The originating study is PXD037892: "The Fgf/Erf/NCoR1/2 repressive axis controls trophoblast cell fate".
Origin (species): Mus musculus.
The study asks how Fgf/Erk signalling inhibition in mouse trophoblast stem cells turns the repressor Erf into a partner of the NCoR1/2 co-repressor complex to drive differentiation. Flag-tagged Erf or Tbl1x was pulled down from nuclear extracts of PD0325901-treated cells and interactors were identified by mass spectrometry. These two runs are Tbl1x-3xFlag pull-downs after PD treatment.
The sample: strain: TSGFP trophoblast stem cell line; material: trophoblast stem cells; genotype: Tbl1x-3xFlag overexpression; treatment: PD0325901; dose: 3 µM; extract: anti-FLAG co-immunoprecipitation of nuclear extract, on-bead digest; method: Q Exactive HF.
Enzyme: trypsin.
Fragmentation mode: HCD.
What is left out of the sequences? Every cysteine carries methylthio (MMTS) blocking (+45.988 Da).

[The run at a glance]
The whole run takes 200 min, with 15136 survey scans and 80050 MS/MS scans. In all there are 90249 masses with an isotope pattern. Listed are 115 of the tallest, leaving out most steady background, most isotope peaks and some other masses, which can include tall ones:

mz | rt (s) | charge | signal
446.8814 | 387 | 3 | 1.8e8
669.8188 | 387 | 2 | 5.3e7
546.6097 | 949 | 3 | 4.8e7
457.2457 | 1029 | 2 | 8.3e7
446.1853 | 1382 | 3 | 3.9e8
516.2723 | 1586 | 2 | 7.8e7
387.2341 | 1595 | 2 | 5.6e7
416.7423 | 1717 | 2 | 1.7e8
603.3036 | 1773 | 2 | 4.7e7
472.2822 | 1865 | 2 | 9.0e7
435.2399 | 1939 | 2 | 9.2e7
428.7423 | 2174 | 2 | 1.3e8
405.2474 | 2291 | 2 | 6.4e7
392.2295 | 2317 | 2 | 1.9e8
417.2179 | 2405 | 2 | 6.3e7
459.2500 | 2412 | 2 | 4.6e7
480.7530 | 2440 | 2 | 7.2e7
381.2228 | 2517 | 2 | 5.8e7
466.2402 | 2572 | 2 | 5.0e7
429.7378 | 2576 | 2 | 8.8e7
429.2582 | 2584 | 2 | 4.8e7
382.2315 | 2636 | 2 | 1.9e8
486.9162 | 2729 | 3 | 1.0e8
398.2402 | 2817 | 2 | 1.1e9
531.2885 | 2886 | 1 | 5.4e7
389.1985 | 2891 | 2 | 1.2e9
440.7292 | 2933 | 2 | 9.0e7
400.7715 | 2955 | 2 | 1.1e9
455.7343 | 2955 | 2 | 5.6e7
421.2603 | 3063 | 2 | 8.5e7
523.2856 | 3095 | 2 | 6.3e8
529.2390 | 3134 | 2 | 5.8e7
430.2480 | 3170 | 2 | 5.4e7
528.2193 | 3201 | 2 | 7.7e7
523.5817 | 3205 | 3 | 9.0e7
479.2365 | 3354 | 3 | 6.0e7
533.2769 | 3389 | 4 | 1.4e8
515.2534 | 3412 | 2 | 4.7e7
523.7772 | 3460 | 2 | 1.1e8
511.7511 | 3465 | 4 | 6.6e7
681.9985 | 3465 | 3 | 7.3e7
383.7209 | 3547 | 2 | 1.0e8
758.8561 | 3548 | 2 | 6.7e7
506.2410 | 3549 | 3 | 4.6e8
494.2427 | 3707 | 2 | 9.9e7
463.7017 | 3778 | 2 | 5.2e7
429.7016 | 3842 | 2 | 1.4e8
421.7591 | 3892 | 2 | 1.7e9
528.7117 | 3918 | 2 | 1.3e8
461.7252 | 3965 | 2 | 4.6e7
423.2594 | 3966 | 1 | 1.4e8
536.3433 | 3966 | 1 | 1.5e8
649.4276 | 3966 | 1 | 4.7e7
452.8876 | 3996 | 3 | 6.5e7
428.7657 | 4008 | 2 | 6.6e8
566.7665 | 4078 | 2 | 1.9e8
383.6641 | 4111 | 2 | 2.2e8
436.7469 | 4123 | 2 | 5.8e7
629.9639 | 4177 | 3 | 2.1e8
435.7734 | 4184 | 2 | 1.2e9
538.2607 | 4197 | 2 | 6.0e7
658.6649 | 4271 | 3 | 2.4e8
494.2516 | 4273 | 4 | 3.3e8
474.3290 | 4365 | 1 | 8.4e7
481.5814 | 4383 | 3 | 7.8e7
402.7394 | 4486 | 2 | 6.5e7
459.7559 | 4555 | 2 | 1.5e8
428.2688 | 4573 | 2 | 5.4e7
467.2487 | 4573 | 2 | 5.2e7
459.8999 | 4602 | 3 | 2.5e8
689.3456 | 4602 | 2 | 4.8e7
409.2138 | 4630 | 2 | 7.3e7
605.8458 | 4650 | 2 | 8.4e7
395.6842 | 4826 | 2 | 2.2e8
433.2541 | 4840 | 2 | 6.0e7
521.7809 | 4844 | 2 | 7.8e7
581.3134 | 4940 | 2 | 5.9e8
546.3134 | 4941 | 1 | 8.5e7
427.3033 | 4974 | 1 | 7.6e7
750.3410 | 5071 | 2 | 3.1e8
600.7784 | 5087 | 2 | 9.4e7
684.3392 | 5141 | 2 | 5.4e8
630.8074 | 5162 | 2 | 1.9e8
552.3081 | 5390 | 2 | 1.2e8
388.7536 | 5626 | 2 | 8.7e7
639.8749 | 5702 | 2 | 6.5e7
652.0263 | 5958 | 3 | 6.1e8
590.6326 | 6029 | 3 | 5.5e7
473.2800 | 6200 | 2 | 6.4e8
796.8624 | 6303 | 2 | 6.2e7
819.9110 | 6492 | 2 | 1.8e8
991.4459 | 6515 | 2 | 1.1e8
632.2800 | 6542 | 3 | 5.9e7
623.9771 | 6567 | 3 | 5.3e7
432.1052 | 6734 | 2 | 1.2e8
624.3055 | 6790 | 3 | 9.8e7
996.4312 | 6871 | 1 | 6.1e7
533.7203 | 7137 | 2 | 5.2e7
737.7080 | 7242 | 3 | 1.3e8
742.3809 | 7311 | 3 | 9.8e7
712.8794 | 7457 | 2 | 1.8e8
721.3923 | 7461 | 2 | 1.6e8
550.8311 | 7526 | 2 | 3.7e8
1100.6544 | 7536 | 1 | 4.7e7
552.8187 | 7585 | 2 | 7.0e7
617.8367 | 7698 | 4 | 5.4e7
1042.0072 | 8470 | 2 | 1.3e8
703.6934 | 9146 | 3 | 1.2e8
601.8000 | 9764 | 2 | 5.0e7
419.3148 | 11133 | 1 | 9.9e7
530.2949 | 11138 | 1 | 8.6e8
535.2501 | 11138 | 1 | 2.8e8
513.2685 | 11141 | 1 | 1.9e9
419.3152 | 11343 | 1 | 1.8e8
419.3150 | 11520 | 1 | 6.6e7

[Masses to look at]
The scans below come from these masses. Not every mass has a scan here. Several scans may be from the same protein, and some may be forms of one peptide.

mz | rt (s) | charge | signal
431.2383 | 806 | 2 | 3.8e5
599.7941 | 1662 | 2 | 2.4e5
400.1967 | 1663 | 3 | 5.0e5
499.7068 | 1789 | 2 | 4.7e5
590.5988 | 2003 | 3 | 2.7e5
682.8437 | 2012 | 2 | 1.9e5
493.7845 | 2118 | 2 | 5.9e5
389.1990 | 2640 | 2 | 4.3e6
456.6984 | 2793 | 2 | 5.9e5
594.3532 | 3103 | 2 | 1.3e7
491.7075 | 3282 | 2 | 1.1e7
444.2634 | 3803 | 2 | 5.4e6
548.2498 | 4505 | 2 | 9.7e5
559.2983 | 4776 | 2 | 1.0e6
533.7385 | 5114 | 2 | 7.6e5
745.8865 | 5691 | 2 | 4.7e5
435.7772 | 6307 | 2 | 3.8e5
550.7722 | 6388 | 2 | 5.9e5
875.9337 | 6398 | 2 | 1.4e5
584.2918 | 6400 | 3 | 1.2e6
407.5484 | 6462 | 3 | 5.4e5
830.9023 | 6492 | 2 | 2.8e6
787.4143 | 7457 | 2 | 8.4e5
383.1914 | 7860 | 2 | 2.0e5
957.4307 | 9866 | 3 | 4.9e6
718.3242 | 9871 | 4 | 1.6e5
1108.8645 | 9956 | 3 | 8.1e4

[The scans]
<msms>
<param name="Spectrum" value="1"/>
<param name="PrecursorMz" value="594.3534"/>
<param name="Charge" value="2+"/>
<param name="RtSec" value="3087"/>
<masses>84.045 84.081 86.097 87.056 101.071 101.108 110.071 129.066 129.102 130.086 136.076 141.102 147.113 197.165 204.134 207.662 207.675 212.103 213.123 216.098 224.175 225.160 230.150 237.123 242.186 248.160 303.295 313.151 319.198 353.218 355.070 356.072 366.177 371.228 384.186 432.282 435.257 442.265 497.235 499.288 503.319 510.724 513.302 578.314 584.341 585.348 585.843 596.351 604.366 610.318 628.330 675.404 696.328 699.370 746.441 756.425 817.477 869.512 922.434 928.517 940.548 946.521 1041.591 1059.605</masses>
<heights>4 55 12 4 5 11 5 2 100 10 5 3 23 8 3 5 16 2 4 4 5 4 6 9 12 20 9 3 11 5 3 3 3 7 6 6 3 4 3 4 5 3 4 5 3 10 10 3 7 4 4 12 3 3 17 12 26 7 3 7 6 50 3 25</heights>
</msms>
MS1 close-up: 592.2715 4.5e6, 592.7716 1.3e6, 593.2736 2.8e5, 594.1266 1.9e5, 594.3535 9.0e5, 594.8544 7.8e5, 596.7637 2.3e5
Match: KLEAAATALATK
Assignment confidence: 99%
Peak labels:
E-H2O immonium 84.045
K-NH3 immonium 84.081
L/I immonium 86.097
a1 101.108
y1-H2O 129.102
y1-NH3 130.086
y1 147.113
b2-H2O 224.175
b2-NH3 225.160
y2-H2O 230.150
b2 242.186
y2 248.160
y3 319.198
b3-H2O 353.218
b3 371.228
y4 432.282
b9++ 435.257
b4 442.265
y5 503.319
b5 513.302
b6 584.341
prec-H2O++ 585.348
prec-NH3++ 585.843
y6 604.366
y7 675.404
y8 746.441
b8 756.425
y9 817.477
b9 869.512
y10-H2O 928.517
b10 940.548
y10 946.521
b11 1041.591
y11 1059.605

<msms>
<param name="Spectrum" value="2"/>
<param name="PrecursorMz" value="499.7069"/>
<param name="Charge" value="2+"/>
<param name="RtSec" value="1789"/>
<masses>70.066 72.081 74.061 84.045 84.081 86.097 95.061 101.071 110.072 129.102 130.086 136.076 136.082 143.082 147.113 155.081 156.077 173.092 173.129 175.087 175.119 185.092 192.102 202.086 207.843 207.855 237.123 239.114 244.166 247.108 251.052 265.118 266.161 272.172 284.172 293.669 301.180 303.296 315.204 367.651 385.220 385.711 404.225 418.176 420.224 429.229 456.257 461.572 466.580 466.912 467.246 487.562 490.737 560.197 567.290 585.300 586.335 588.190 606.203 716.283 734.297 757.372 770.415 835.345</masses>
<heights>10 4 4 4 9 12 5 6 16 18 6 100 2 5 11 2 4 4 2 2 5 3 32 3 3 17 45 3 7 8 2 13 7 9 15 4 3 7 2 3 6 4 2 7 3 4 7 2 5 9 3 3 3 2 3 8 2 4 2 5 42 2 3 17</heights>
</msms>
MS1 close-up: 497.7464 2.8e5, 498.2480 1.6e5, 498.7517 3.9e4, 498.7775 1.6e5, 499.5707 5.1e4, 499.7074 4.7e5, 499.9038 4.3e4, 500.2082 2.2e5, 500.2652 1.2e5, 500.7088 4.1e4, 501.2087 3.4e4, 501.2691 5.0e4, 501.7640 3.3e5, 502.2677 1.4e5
Match: YTCEATHK
Assignment confidence: 99%
Peak labels:
T immonium 74.061
E-H2O immonium 84.045
K-NH3 immonium 84.081
H immonium 110.072
y1-H2O 129.102
y1-NH3 130.086
Y immonium 136.076
y1 147.113
int. AT-H2O 155.081
int. AT 173.092
a2 237.123
int. TH 239.114
b2-H2O 247.108
int. TC 251.052
b2 265.118
y2-H2O 266.161
y2 284.172
y6++ 367.651
y3 385.220
y7++ 418.176
y4 456.257
y5-H2O 567.290
y5 585.300
y6-H2O 716.283
y6 734.297
y7 835.345

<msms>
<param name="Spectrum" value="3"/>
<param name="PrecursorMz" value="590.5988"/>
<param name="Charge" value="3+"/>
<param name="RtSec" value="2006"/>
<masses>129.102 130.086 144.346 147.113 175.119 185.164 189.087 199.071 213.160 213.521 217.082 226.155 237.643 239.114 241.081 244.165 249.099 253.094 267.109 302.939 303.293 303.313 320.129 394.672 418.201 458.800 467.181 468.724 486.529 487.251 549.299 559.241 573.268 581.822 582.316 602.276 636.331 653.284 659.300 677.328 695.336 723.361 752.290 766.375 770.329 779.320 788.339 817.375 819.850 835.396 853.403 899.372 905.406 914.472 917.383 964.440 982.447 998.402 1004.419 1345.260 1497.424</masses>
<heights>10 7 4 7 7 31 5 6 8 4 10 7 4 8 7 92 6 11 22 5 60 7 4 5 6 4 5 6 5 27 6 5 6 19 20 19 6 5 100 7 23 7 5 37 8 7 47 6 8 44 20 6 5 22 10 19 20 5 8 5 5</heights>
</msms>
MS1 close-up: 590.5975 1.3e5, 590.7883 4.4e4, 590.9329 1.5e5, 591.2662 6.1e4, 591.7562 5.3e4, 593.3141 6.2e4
Match: IVDHTEASEEGDNEPK
Assignment confidence: 99%
Peak labels:
y1-H2O 129.102
y1-NH3 130.086
y1 147.113
a2 185.164
int. SE-CO 189.087
int. SE-H2O 199.071
b2 213.160
int. SE 217.082
y2-H2O 226.155
int. HT 239.114
y2 244.165
int. DH 253.094
y7++ 394.672
b8-H2O++ 418.201
y4 487.251
y5 602.276
y6 659.300
b6-H2O 677.328
b6 695.336
b7 766.375
y7-H2O 770.329
y14++ 779.320
y7 788.339
y15-H2O++ 819.850
b8-H2O 835.396
b8 853.403
y8-H2O 899.372
y8 917.383
b9-H2O 964.440
b9 982.447
y9 1004.419

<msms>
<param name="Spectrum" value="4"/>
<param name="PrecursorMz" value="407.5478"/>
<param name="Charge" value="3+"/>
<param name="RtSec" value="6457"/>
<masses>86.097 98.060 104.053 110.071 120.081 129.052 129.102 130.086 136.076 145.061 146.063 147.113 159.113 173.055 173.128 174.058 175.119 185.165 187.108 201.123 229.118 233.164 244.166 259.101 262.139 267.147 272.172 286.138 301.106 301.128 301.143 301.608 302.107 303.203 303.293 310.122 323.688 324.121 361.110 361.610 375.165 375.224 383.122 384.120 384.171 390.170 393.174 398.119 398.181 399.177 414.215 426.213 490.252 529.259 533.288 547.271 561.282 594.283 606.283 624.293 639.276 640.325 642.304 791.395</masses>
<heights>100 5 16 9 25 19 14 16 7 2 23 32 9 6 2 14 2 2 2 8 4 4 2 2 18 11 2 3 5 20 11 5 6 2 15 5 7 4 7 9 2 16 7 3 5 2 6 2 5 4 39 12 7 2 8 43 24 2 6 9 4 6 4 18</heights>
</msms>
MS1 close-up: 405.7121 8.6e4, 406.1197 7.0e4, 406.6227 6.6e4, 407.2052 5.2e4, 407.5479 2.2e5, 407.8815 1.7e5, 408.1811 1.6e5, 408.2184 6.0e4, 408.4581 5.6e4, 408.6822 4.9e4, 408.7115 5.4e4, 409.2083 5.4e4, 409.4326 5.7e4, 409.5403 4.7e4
Match: YHLFIGDLDK
Assignment confidence: 99%
Peak labels:
L/I immonium 86.097
H immonium 110.071
F immonium 120.081
y1-H2O 129.102
y1-NH3 130.086
Y immonium 136.076
int. GD-CO 145.061
y1 147.113
int. GD 173.055
int. DL-CO 201.123
int. DL 229.118
y2 262.139
int. IGD 286.138
b2 301.128
y3 375.224
b3 414.215
y4 490.252
y5-H2O 529.259
a4 533.288
y5 547.271
b4 561.282

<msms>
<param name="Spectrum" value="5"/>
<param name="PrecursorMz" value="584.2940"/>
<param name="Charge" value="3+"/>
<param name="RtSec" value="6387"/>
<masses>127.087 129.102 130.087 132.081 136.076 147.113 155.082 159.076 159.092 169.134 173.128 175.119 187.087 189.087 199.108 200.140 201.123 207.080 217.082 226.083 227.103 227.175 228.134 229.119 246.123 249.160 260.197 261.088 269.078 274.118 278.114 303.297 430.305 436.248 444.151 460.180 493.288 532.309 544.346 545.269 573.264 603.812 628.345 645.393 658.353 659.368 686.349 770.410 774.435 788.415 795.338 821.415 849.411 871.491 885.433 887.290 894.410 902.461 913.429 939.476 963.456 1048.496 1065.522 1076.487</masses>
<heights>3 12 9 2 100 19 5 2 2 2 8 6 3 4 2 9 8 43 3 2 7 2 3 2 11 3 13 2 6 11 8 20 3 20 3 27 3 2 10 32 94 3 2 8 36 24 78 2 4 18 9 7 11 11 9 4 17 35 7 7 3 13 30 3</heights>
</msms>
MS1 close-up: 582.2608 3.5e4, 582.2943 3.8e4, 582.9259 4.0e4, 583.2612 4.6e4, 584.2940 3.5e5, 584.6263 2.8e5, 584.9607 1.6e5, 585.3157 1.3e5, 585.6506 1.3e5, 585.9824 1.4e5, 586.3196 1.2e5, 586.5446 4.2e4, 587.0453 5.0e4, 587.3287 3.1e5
Match: RGPCIIYNEDNGIIK
Assignment confidence: 99%
Peak labels:
int. GP-CO 127.087
y1-H2O 129.102
y1-NH3 130.087
Y immonium 136.076
y1 147.113
int. GP 155.082
int. II 227.175
y2 260.197
int. YN 278.114
y4 430.305
b4 460.180
y5 544.346
a5 545.269
b5 573.264
a6 658.353
y6 659.368
b6 686.349
y7-H2O 770.410
y7 788.415
a7 821.415
b7 849.411
y8-NH3 885.433
y8 902.461
b8 963.456
y9-NH3 1048.496
y9 1065.522

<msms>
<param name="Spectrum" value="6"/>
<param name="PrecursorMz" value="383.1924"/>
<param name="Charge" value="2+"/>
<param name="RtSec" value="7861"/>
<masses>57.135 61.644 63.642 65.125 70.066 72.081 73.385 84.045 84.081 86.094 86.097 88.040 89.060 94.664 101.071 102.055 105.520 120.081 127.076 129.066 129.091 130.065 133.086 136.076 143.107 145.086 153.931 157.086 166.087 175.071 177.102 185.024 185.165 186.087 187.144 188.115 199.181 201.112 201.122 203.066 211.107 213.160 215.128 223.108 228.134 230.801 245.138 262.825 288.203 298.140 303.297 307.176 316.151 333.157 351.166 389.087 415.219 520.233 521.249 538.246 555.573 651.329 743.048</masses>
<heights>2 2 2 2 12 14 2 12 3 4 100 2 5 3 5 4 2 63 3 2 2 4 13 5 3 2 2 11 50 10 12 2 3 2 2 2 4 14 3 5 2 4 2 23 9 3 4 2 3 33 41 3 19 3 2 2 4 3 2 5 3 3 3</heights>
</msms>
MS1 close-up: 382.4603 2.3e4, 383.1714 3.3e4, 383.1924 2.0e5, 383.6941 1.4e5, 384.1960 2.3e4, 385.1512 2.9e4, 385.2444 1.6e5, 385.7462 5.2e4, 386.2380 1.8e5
Match: unassigned

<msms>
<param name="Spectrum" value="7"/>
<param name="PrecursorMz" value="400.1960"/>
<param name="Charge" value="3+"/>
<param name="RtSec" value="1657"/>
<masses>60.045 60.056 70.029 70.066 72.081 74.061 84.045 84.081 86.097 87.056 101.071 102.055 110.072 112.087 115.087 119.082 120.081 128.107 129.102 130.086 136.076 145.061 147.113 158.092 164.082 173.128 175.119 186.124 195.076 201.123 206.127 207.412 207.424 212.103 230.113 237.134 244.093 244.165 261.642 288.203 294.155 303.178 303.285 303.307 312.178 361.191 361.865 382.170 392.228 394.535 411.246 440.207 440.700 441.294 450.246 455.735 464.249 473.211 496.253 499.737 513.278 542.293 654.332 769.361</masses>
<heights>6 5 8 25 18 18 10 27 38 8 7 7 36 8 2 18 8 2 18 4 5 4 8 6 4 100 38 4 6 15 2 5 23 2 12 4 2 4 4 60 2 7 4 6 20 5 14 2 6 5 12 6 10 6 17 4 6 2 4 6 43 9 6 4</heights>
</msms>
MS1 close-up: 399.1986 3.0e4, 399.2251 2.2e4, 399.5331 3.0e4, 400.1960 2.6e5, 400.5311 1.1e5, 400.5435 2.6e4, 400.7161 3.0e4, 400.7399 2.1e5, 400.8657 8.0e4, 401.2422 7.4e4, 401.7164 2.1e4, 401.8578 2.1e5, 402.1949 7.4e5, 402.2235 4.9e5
Match: SLTQDNEVHR
Assignment confidence: 90%
Peak labels:
a1 60.045
V immonium 72.081
T immonium 74.061
E-H2O immonium 84.045
L/I immonium 86.097
N immonium 87.056
Q immonium 101.071
E immonium 102.055
H immonium 110.072
R-NH3 immonium 112.087
y1-NH3 158.092
a2 173.128
y1 175.119
b2 201.123
y3++ 206.127
int. TQ-H2O 212.103
int. TQ 230.113
int. VH 237.134
int. QD 244.093
y4-H2O++ 261.642
y2 312.178
y3 411.246
y7-H2O++ 440.207
y7-NH3++ 440.700
y8++ 499.737
y5 654.332
y6 769.361

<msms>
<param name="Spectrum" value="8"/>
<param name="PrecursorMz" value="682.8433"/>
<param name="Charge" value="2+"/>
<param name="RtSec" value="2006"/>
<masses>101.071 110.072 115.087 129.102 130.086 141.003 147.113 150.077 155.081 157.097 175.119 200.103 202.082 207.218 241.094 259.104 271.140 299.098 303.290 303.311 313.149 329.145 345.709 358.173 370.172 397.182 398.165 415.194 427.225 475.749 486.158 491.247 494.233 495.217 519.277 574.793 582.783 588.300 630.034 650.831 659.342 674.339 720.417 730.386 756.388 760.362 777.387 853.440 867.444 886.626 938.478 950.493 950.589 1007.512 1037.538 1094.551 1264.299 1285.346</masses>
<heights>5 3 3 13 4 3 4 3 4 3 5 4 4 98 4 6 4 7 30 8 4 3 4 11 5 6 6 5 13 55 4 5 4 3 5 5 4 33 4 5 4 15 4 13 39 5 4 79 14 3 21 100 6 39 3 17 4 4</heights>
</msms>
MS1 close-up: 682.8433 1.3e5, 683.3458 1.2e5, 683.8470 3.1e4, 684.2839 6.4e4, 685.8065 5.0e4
Match: VGNSGPPPAPSQEK
Assignment confidence: 99%
Peak labels:
Q immonium 101.071
a2 129.102
y1-NH3 130.086
y1 147.113
int. GP 155.081
b2 157.097
int. NS 202.082
int. GNS-H2O 241.094
int. GNS 259.104
b3 271.140
int. PSQ 313.149
b4 358.173
b5-H2O 397.182
b5-NH3 398.165
b5 415.194
y8++ 427.225
y9++ 475.749
y4 491.247
b6-H2O 494.233
b6-NH3 495.217
y5 588.300
y6 659.342
prec-NH3++ 674.339
y7 756.388
b9-NH3 760.362
b9 777.387
y8 853.440
y9 950.493
y10 1007.512
y11 1094.551

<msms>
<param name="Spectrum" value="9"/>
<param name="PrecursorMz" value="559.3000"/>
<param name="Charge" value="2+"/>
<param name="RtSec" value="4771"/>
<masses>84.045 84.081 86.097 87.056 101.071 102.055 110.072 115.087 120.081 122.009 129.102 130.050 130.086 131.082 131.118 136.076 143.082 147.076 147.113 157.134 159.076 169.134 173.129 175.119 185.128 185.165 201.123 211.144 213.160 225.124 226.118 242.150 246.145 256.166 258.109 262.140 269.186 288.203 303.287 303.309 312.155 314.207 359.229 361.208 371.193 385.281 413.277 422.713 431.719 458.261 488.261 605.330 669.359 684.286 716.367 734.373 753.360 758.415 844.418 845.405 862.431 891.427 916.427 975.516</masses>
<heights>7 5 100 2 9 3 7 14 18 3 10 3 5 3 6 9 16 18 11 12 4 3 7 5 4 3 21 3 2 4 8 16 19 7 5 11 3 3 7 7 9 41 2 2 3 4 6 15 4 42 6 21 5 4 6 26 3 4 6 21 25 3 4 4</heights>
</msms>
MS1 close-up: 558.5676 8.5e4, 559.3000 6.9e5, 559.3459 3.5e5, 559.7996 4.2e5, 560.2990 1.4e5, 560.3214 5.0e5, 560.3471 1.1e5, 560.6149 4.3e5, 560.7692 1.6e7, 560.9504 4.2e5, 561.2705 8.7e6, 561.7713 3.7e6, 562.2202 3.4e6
Match: AAIQEFPVDK
Assignment confidence: 99%
Peak labels:
E-H2O immonium 84.045
K-NH3 immonium 84.081
L/I immonium 86.097
Q immonium 101.071
E immonium 102.055
a2 115.087
F immonium 120.081
y1-H2O 129.102
y1-NH3 130.086
b2 143.082
y1 147.113
int. AI-CO 157.134
int. AI 185.128
int. IQ 242.150
b3 256.166
int. QE 258.109
y2 262.140
int. PVD 312.155
y3 361.208
int. IQE 371.193
y7-H2O++ 422.713
y7++ 431.719
y4 458.261
y8++ 488.261
y5 605.330
y6-H2O 716.367
y6 734.373
y7-H2O 844.418
y7-NH3 845.405
y7 862.431
y8 975.516

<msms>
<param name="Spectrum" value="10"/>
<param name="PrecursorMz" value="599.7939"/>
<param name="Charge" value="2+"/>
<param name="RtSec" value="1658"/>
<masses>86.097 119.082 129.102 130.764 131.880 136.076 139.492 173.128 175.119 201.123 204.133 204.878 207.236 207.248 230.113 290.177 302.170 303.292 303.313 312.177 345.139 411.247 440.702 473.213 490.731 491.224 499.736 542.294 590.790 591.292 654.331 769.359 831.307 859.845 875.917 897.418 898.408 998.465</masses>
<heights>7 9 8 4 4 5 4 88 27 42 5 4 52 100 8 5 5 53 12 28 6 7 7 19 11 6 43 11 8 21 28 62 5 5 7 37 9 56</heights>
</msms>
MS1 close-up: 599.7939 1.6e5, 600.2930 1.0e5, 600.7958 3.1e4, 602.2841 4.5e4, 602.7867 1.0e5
The same neutral mass as scan 7, in a different charge state and at about the same time. Shared peaks include that scan's b2, y1, y2, y3, y5, y6 and y8++.
Match: SLTQDNEVHR
Assignment confidence: 99%
Peak labels:
L/I immonium 86.097
a2 173.128
y1 175.119
b2 201.123
int. TQ 230.113
b3 302.170
y2 312.177
int. TQD 345.139
y3 411.247
y7-NH3++ 440.702
y8-H2O++ 490.731
y8-NH3++ 491.224
y8++ 499.736
prec-H2O++ 590.790
y5 654.331
y6 769.359
y7 897.418
y8 998.465

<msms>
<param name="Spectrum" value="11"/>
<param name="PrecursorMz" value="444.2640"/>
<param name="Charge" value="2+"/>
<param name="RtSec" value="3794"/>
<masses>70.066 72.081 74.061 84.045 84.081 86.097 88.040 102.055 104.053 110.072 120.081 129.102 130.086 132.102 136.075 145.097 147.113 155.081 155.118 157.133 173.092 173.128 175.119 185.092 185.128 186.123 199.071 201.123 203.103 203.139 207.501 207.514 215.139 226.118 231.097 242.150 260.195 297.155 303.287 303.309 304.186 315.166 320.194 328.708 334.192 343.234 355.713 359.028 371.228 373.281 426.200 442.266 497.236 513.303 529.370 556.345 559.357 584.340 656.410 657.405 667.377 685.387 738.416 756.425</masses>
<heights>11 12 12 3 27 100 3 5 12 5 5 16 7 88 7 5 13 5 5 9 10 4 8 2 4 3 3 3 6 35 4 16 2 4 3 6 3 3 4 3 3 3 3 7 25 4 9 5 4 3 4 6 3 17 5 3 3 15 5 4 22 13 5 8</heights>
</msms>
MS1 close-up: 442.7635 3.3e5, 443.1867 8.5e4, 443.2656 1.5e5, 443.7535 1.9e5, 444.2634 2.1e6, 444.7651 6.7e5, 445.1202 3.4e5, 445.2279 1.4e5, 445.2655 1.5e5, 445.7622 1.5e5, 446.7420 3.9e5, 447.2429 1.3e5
Compared with scan 1, this peptide measures about 300.18 Da lighter. Recurring here: scan 1's b3, b4, b5, b6 and b8. Shifted by that mass: scan 1's y4 to 132.102 (y1 here), y5 to 203.139 (y2 here), y6 to 304.186 (y3 here).
Match: KLEAAATAL
Assignment confidence: 99%
Peak labels:
T immonium 74.061
E-H2O immonium 84.045
K-NH3 immonium 84.081
L/I immonium 86.097
E immonium 102.055
y1 132.102
int. AT-CO 145.097
int. AT-H2O 155.081
int. AT 173.092
y2-H2O 185.128
y2 203.139
y3 304.186
int. AAAT 315.166
b7-H2O++ 334.192
a3 343.234
b3 371.228
b4 442.266
b5 513.303
a6 556.345
b6 584.340
b7-H2O 667.377
b7 685.387
b8-H2O 738.416
b8 756.425

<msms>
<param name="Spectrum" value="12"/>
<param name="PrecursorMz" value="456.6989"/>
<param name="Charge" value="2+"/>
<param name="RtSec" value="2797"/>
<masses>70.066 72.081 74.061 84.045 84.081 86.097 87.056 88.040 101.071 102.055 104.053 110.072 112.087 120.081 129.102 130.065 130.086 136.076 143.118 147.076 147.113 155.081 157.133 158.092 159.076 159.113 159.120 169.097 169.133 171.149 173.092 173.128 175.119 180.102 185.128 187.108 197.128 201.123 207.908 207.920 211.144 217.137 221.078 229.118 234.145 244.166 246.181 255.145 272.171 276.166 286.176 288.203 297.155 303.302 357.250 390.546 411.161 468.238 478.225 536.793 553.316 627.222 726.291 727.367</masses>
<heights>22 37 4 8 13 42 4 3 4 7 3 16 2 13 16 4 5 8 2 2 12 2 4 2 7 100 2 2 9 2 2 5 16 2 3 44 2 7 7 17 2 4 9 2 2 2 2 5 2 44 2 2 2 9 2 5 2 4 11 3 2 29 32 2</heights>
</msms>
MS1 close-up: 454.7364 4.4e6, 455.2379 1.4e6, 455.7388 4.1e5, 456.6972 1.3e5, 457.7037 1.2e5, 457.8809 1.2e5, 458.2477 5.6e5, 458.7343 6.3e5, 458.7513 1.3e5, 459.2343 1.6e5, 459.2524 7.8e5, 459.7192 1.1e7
Match: SVVCSDTR
Assignment confidence: 99%
Peak labels:
V immonium 72.081
T immonium 74.061
D immonium 88.040
R-NH3 immonium 112.087
y1-NH3 158.092
a2 159.113
b2-H2O 169.097
y1 175.119
b2 187.108
y2 276.166
b3 286.176
y4 478.225
y5 627.222
y6 726.291

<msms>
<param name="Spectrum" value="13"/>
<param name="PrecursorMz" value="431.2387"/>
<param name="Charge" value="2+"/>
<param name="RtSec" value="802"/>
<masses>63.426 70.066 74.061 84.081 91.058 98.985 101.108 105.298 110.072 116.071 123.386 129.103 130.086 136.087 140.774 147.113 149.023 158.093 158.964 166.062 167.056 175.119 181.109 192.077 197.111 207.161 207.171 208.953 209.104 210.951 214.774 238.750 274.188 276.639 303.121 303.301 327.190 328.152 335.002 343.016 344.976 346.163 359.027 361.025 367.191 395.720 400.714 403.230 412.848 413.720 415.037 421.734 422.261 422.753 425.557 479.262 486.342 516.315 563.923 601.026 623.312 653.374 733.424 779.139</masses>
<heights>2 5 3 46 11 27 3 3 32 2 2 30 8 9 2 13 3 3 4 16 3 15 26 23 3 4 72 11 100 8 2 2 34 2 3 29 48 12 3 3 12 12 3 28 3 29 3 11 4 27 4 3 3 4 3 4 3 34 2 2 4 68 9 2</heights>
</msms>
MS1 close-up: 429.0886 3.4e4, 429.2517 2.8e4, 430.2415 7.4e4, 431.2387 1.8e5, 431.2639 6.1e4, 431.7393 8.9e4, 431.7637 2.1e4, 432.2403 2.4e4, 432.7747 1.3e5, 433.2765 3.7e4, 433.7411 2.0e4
Match: AHHLEVR
Assignment confidence: 99%
Peak labels:
H immonium 110.072
y1-NH3 158.093
y1 175.119
a2 181.109
b2 209.104
y2 274.188
y5++ 327.190
b3-H2O 328.152
b3 346.163
y6++ 395.720
y3 403.230
int. HLEV 479.262
y4 516.315
y5 653.374

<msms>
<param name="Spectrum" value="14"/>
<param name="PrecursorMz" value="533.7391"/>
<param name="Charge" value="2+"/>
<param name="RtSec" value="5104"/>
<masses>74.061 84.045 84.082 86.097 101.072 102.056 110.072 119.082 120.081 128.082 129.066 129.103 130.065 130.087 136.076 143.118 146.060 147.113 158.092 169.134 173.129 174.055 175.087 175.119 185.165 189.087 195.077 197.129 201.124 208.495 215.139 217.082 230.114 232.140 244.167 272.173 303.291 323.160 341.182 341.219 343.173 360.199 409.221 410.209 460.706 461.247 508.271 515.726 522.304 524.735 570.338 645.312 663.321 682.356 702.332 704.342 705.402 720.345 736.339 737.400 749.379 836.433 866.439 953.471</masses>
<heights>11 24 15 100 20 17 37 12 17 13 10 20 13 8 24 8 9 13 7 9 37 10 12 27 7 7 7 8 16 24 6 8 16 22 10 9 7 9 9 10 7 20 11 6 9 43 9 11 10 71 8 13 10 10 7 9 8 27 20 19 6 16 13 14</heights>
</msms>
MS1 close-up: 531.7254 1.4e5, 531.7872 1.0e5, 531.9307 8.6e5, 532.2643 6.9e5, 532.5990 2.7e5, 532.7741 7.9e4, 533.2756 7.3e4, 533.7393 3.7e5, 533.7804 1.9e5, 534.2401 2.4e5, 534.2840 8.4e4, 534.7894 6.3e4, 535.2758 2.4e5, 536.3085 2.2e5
Match: TNMVDLCPK
Assignment confidence: 90%
Peak labels:
a1 74.061
K-NH3 immonium 84.082
L/I immonium 86.097
y1-H2O 129.103
y1-NH3 130.087
y1 147.113
y2 244.167
prec-H2O++ 524.735
y6-H2O 702.332
y6 720.345

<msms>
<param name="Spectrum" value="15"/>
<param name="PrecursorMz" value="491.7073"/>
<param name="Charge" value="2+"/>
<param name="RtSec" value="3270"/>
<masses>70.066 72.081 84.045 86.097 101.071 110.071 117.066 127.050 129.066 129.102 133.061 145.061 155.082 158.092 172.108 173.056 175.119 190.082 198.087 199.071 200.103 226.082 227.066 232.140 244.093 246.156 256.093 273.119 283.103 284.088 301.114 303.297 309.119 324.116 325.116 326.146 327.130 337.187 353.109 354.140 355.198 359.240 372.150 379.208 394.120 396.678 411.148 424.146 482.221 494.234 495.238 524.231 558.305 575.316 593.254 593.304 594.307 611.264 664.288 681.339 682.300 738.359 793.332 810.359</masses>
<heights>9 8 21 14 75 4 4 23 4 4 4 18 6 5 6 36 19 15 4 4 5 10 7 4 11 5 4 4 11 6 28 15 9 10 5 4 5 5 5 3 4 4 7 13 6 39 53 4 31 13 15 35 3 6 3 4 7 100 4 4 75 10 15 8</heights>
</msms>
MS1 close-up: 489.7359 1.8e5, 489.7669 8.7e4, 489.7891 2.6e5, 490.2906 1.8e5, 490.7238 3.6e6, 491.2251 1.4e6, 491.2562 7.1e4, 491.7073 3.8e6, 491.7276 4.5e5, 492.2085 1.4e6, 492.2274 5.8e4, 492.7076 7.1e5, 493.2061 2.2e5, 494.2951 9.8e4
Match: GDQASISCR
Assignment confidence: 99%
Peak labels:
Q-NH3 immonium 84.045
L/I immonium 86.097
Q immonium 101.071
a2 145.061
y1-NH3 158.092
int. QA-CO 172.108
b2 173.056
y1 175.119
int. QA 200.103
int. DQ 244.093
a3 273.119
b3-H2O 283.103
b3-NH3 284.088
b3 301.114
y2 324.116
b4-H2O 354.140
b4 372.150
y3-NH3 394.120
y7-H2O++ 396.678
y3 411.148
y4 524.231
y5-H2O 593.254
y5 611.264
y6-H2O 664.288
y6 682.300
y7-NH3 793.332
y7 810.359

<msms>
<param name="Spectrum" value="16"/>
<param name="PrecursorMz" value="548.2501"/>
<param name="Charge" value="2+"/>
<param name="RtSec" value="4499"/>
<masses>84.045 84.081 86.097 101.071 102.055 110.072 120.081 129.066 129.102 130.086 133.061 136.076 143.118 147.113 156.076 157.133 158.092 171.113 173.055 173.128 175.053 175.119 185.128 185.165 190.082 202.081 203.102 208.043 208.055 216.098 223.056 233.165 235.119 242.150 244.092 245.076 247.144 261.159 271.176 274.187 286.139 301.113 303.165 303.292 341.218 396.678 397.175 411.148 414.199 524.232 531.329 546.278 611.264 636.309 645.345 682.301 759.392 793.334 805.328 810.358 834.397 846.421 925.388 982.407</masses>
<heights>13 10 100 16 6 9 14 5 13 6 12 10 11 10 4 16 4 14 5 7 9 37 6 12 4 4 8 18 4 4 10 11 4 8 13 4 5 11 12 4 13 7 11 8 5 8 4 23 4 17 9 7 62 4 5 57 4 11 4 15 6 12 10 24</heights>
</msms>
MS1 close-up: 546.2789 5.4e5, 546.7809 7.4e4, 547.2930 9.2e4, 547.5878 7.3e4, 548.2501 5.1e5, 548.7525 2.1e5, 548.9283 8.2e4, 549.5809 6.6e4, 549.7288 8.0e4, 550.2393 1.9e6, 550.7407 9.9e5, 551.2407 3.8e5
Against scan 15, this peptide measures about 113.09 Da heavier. The peaks in common include scan 15's y1, y3, y4, y5, y6 and y7. Moved by the same mass: that scan's b2 to 286.139 (b3 here), b3 to 414.199 (b4 here).
Match: LGDQASISCR
Assignment confidence: 99%
Peak labels:
Q-NH3 immonium 84.045
L/I immonium 86.097
Q immonium 101.071
a2 143.118
y1-NH3 158.092
b2 171.113
int. GD 173.055
y1 175.119
int. DQ-CO 216.098
int. DQ 244.092
b3 286.139
int. GDQ 301.113
y7-H2O++ 396.678
b4-NH3 397.175
y3 411.148
b4 414.199
y4 524.232
y5 611.264
y6 682.301
y7-NH3 793.334
y7 810.358
y8 925.388
y9 982.407

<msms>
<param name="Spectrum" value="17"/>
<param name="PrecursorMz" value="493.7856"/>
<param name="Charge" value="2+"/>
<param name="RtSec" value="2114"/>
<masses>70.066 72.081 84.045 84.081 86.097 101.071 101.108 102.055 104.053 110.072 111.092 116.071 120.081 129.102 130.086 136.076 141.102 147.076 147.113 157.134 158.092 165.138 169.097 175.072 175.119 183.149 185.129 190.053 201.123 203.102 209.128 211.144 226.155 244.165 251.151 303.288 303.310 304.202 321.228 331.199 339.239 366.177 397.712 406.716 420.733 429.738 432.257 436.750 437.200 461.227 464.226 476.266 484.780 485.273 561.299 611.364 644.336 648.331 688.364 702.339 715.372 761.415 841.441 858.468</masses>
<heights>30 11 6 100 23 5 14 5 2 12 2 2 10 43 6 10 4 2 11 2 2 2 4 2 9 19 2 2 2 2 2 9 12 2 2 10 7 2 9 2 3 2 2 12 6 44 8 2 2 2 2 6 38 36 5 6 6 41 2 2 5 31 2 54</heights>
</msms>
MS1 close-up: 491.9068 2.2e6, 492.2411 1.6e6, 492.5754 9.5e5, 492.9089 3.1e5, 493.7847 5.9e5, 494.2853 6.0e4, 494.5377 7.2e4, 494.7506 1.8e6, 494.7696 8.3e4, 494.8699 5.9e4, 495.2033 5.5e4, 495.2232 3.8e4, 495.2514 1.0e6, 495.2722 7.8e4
Match: KPLSESLGR
Assignment confidence: 99%
Peak labels:
P immonium 70.066
E-H2O immonium 84.045
K-NH3 immonium 84.081
L/I immonium 86.097
a1 101.108
E immonium 102.055
y1-NH3 158.092
y1 175.119
int. PL-CO 183.149
int. LS 201.123
b2-NH3 209.128
int. PL 211.144
b2 226.155
b3-H2O 321.228
b3 339.239
y8-H2O++ 420.733
y8++ 429.738
y4 432.257
prec-H2O++ 484.780
prec-NH3++ 485.273
y5 561.299
y6 648.331
y7 761.415
y8-NH3 841.441
y8 858.468

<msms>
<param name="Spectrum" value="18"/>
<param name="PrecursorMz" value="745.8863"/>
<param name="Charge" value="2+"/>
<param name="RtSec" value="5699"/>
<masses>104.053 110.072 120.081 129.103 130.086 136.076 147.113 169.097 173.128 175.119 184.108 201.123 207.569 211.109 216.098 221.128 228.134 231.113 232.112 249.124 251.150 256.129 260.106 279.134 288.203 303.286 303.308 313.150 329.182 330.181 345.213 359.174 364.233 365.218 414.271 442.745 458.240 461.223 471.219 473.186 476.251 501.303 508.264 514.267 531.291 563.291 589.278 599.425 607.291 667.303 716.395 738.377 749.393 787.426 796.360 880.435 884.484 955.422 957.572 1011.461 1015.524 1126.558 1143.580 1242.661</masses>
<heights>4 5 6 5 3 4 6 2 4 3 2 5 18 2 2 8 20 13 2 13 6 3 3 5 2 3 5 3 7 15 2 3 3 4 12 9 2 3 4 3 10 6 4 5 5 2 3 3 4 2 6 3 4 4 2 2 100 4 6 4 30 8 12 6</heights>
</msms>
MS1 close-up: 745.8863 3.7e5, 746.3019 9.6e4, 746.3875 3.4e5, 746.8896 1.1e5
Match: FTVQMPASQSPAVK
Assignment confidence: 99%
Peak labels:
M immonium 104.053
F immonium 120.081
y1-H2O 129.103
y1-NH3 130.086
y1 147.113
int. PA 169.097
int. TV-CO 173.128
int. TV 201.123
int. SQ 216.098
a2 221.128
int. VQ 228.134
b2-H2O 231.113
int. QM-CO 232.112
b2 249.124
int. PAS 256.129
int. QM 260.106
int. QSP 313.150
int. TVQ 329.182
b3-H2O 330.181
int. VQM 359.174
y4 414.271
y9++ 442.745
b4-H2O 458.240
int. PASQS 471.219
b4 476.251
y5 501.303
y10++ 508.264
y11-H2O++ 563.291
b5-H2O 589.278
b5 607.291
y7 716.395
y8 787.426
y9 884.484
y10 1015.524
y11-NH3 1126.558
y11 1143.580
y12 1242.661

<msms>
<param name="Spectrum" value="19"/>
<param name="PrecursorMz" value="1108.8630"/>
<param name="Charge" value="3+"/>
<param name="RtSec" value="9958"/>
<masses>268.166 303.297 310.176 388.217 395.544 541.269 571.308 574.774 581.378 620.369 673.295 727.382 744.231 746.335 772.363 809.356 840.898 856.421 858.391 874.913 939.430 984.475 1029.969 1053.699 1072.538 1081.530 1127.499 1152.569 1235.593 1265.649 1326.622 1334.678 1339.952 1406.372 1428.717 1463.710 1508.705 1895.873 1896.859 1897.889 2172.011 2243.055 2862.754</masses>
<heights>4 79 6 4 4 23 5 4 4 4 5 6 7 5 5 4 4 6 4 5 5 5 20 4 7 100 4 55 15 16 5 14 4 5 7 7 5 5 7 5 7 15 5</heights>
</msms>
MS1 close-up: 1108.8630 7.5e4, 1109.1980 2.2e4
Match: GRLPYELQDYVEDTSEYIAPQEGNFVYK as its M+1 isotope
Assignment confidence: 90%
Peak labels:
y2 310.176
y9++ 541.269
int. PQEGNF 673.295
y6 727.382
int. PYELQD 746.335
y7 856.421
b15-H2O++ 874.913
b16-H2O++ 939.430
y8 984.475
b17++ 1029.969
b9 1072.538
y9 1081.530
y10 1152.569
b10 1235.593
y11 1265.649
b11 1334.678
y12 1428.717
b12 1463.710
b16 1895.873
b18 2172.011
b19 2243.055

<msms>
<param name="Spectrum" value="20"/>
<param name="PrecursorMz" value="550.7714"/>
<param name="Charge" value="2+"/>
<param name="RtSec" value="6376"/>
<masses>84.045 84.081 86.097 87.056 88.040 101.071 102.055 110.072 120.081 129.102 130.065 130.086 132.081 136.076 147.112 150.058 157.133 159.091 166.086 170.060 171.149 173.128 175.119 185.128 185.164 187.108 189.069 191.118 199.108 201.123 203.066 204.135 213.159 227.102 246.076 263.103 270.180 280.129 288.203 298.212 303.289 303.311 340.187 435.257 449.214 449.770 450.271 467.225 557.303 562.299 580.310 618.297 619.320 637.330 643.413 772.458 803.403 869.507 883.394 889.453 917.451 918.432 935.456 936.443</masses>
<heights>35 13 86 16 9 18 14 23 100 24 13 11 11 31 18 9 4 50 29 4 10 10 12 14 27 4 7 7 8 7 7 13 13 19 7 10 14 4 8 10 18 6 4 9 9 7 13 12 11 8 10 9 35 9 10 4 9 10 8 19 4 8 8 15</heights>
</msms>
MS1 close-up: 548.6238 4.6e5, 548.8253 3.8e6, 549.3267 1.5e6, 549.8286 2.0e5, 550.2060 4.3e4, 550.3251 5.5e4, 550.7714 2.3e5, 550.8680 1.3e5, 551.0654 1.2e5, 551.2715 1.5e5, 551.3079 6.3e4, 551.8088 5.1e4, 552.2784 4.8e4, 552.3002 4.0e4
Match: ESLHLGPSNF
Assignment confidence: 90%
Peak labels:
E-H2O immonium 84.045
L/I immonium 86.097
N immonium 87.056
a1 102.055
H immonium 110.072
F immonium 120.081
y1 166.086
y2-NH3 263.103
y2 280.129
b4-H2O 449.214
b4 467.225
b5-H2O 562.299
b5 580.310
b6-H2O 619.320
b6 637.330
b8-H2O 803.403
b9-H2O 917.451
b9-NH3 918.432
b9 935.456

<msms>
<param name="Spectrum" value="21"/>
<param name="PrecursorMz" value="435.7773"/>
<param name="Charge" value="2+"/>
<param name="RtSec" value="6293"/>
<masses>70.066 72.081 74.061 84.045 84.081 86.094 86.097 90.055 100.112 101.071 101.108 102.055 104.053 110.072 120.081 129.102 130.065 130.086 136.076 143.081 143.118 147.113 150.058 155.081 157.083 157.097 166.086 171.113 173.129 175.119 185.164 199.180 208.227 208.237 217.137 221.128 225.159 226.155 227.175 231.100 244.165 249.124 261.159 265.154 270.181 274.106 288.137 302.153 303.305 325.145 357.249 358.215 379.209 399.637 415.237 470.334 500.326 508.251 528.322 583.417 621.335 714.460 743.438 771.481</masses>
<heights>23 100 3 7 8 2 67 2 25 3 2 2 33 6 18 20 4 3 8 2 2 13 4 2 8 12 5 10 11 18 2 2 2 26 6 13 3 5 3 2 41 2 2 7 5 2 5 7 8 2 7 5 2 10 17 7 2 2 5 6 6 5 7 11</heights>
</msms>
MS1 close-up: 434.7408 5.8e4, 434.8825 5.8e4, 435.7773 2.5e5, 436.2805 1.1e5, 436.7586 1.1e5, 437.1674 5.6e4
Match: VGMILLPK
Assignment confidence: 99%
Peak labels:
P immonium 70.066
V immonium 72.081
K-NH3 immonium 84.081
L/I immonium 86.097
K immonium 101.108
M immonium 104.053
a2 129.102
y1-NH3 130.086
y1 147.113
b2 157.097
int. IL-CO 199.180
y2-H2O 226.155
int. IL 227.175
y2 244.165
b3 288.137
int. GMI 302.153
y3 357.249
int. MIL 358.215
int. GMIL 415.237
y4 470.334
y5 583.417
y6 714.460
y7 771.481

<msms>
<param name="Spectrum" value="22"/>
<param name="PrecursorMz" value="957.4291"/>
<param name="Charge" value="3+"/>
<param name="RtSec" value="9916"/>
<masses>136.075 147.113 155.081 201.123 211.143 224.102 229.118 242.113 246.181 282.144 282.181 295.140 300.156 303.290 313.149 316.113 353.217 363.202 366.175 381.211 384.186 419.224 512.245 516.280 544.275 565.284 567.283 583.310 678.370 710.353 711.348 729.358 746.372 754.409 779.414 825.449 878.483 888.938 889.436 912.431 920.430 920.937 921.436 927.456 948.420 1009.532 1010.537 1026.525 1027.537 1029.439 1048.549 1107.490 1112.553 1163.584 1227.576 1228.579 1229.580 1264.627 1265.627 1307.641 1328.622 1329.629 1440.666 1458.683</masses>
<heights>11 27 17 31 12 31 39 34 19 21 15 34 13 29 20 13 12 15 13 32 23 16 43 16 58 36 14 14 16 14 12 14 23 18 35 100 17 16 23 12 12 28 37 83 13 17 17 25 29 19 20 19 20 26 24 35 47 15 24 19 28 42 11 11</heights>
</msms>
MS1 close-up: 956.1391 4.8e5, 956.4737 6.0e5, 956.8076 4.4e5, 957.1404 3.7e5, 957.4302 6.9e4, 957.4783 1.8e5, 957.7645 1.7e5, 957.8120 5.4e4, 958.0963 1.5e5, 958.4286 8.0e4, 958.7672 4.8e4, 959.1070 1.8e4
Match: VEAEDLGVYYCFQGSHVPYTFGGGTK
Assignment confidence: 90%
Peak labels:
Y immonium 136.075
y1 147.113
a2 201.123
b2 229.118
b3-H2O 282.144
b3 300.156
int. AED 316.113
y5 419.224
y9 927.456
y10 1026.525
y10 13C 1027.537
y18++ 1029.439
y20++ 1107.490
y11 1163.584
y13 1307.641

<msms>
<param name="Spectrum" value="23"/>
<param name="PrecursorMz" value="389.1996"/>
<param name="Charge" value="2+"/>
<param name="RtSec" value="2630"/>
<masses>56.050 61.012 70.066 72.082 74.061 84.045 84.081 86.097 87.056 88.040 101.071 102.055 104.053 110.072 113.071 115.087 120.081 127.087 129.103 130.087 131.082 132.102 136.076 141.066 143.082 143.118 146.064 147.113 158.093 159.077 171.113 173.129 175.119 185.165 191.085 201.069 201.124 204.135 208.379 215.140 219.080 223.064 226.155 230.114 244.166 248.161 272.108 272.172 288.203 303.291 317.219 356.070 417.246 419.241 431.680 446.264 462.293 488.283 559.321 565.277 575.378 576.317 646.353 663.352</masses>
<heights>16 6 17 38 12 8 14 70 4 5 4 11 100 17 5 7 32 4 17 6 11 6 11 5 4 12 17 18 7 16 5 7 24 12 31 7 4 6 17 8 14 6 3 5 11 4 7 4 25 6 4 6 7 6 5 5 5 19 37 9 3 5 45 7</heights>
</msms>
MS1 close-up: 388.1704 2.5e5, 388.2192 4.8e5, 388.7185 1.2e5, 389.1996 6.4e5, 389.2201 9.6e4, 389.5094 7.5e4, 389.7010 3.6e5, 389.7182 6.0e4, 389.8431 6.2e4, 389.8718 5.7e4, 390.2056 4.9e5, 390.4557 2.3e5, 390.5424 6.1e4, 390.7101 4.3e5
Match: MSAAELR
Assignment confidence: 90%
Not ruled out: TGAEFPR, 5%
Another sequence also explains some of the peaks.
Peak labels, taking the likeliest candidate:
E-H2O immonium 84.045
L/I immonium 86.097
E immonium 102.055
M immonium 104.053
int. AA-CO 115.087
int. SA-CO 131.082
int. SA-H2O 141.066
int. AA 143.082
y1-NH3 158.093
int. SA 159.077
y1 175.119
a2 191.085
b2-H2O 201.069
b2 219.080
int. SAA 230.114
b3-H2O 272.108
y2 288.203
y3 417.246
y4 488.283
y5 559.321
y6 646.353

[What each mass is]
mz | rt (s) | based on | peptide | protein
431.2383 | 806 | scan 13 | AHHLEVR | Dennd2a
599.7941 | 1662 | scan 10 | SLTQDNEVHR | Ice2
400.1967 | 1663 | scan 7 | SLTQDNEVHR | Ice2
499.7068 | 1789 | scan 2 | YTCEATHK | IgE L chain kappa (A0A0D5ZY64)
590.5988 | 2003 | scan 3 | IVDHTEASEEGDNEPK | Shroom4
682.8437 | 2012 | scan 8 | VGNSGPPPAPSQEK | Mcm10
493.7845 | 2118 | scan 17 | KPLSESLGR | Exosc2
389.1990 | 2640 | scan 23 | MSAAELR | -
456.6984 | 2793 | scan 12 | SVVCSDTR | Steep1
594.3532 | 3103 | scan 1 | KLEAAATALATK | Rpl4
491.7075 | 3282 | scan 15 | GDQASISCR | IgE L chain kappa (A0A0D5ZY64)
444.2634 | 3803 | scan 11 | KLEAAATAL | Rpl4
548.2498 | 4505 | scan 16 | LGDQASISCR | IgE L chain kappa (A0A0D5ZY64)
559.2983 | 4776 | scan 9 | AAIQEFPVDK | Shroom4
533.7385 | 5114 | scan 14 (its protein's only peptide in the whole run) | TNMVDLCPK | Senp7 (rests on one peptide)
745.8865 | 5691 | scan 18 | FTVQMPASQSPAVK | Taf9
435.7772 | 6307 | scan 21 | VGMILLPK | Ice2
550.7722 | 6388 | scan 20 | ESLHLGPSNF | Shroom4
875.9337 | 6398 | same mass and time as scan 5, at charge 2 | RGPCIIYNEDNGIIK | Rpl4
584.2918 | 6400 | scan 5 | RGPCIIYNEDNGIIK | Rpl4
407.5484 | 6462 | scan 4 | YHLFIGDLDK | Shroom4
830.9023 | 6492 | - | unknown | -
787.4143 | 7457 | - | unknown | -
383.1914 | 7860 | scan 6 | unknown | -
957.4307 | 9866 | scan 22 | VEAEDLGVYYCFQGSHVPYTFGGGTK | a variant or close relative of IgE L chain kappa (A0A0D5ZY64)
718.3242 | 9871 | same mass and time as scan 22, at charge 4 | VEAEDLGVYYCFQGSHVPYTFGGGTK | a variant or close relative of IgE L chain kappa (A0A0D5ZY64)
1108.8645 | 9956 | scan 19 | GRLPYELQDYVEDTSEYIAPQEGNFVYK as its M+1 isotope | Ice2

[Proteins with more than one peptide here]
- Scans 1, 5 and 11: 3 peptides of Large ribosomal subunit protein uL4 (Rpl4, Q9D8E6). These scans cover residues 205-219 and 353-364 of its 419 residues.
- Scans 2, 15, 16 and 22: 4 peptides of IgE L chain kappa (A0A0D5ZY64) or of its close relatives.
- Scans 3, 4, 9 and 20: 4 peptides of Protein Shroom4 (Shroom4, Q1W617). These scans cover residues 539-554, 953-962, 1347-1356 and 1466-1475 of its 1475 residues.
- Scans 7, 10, 19 and 21: 3 peptides of Little elongation complex subunit 2 (Ice2, Q3UZ18). These scans cover residues 78-85, 529-538 and 712-739 of its 988 residues.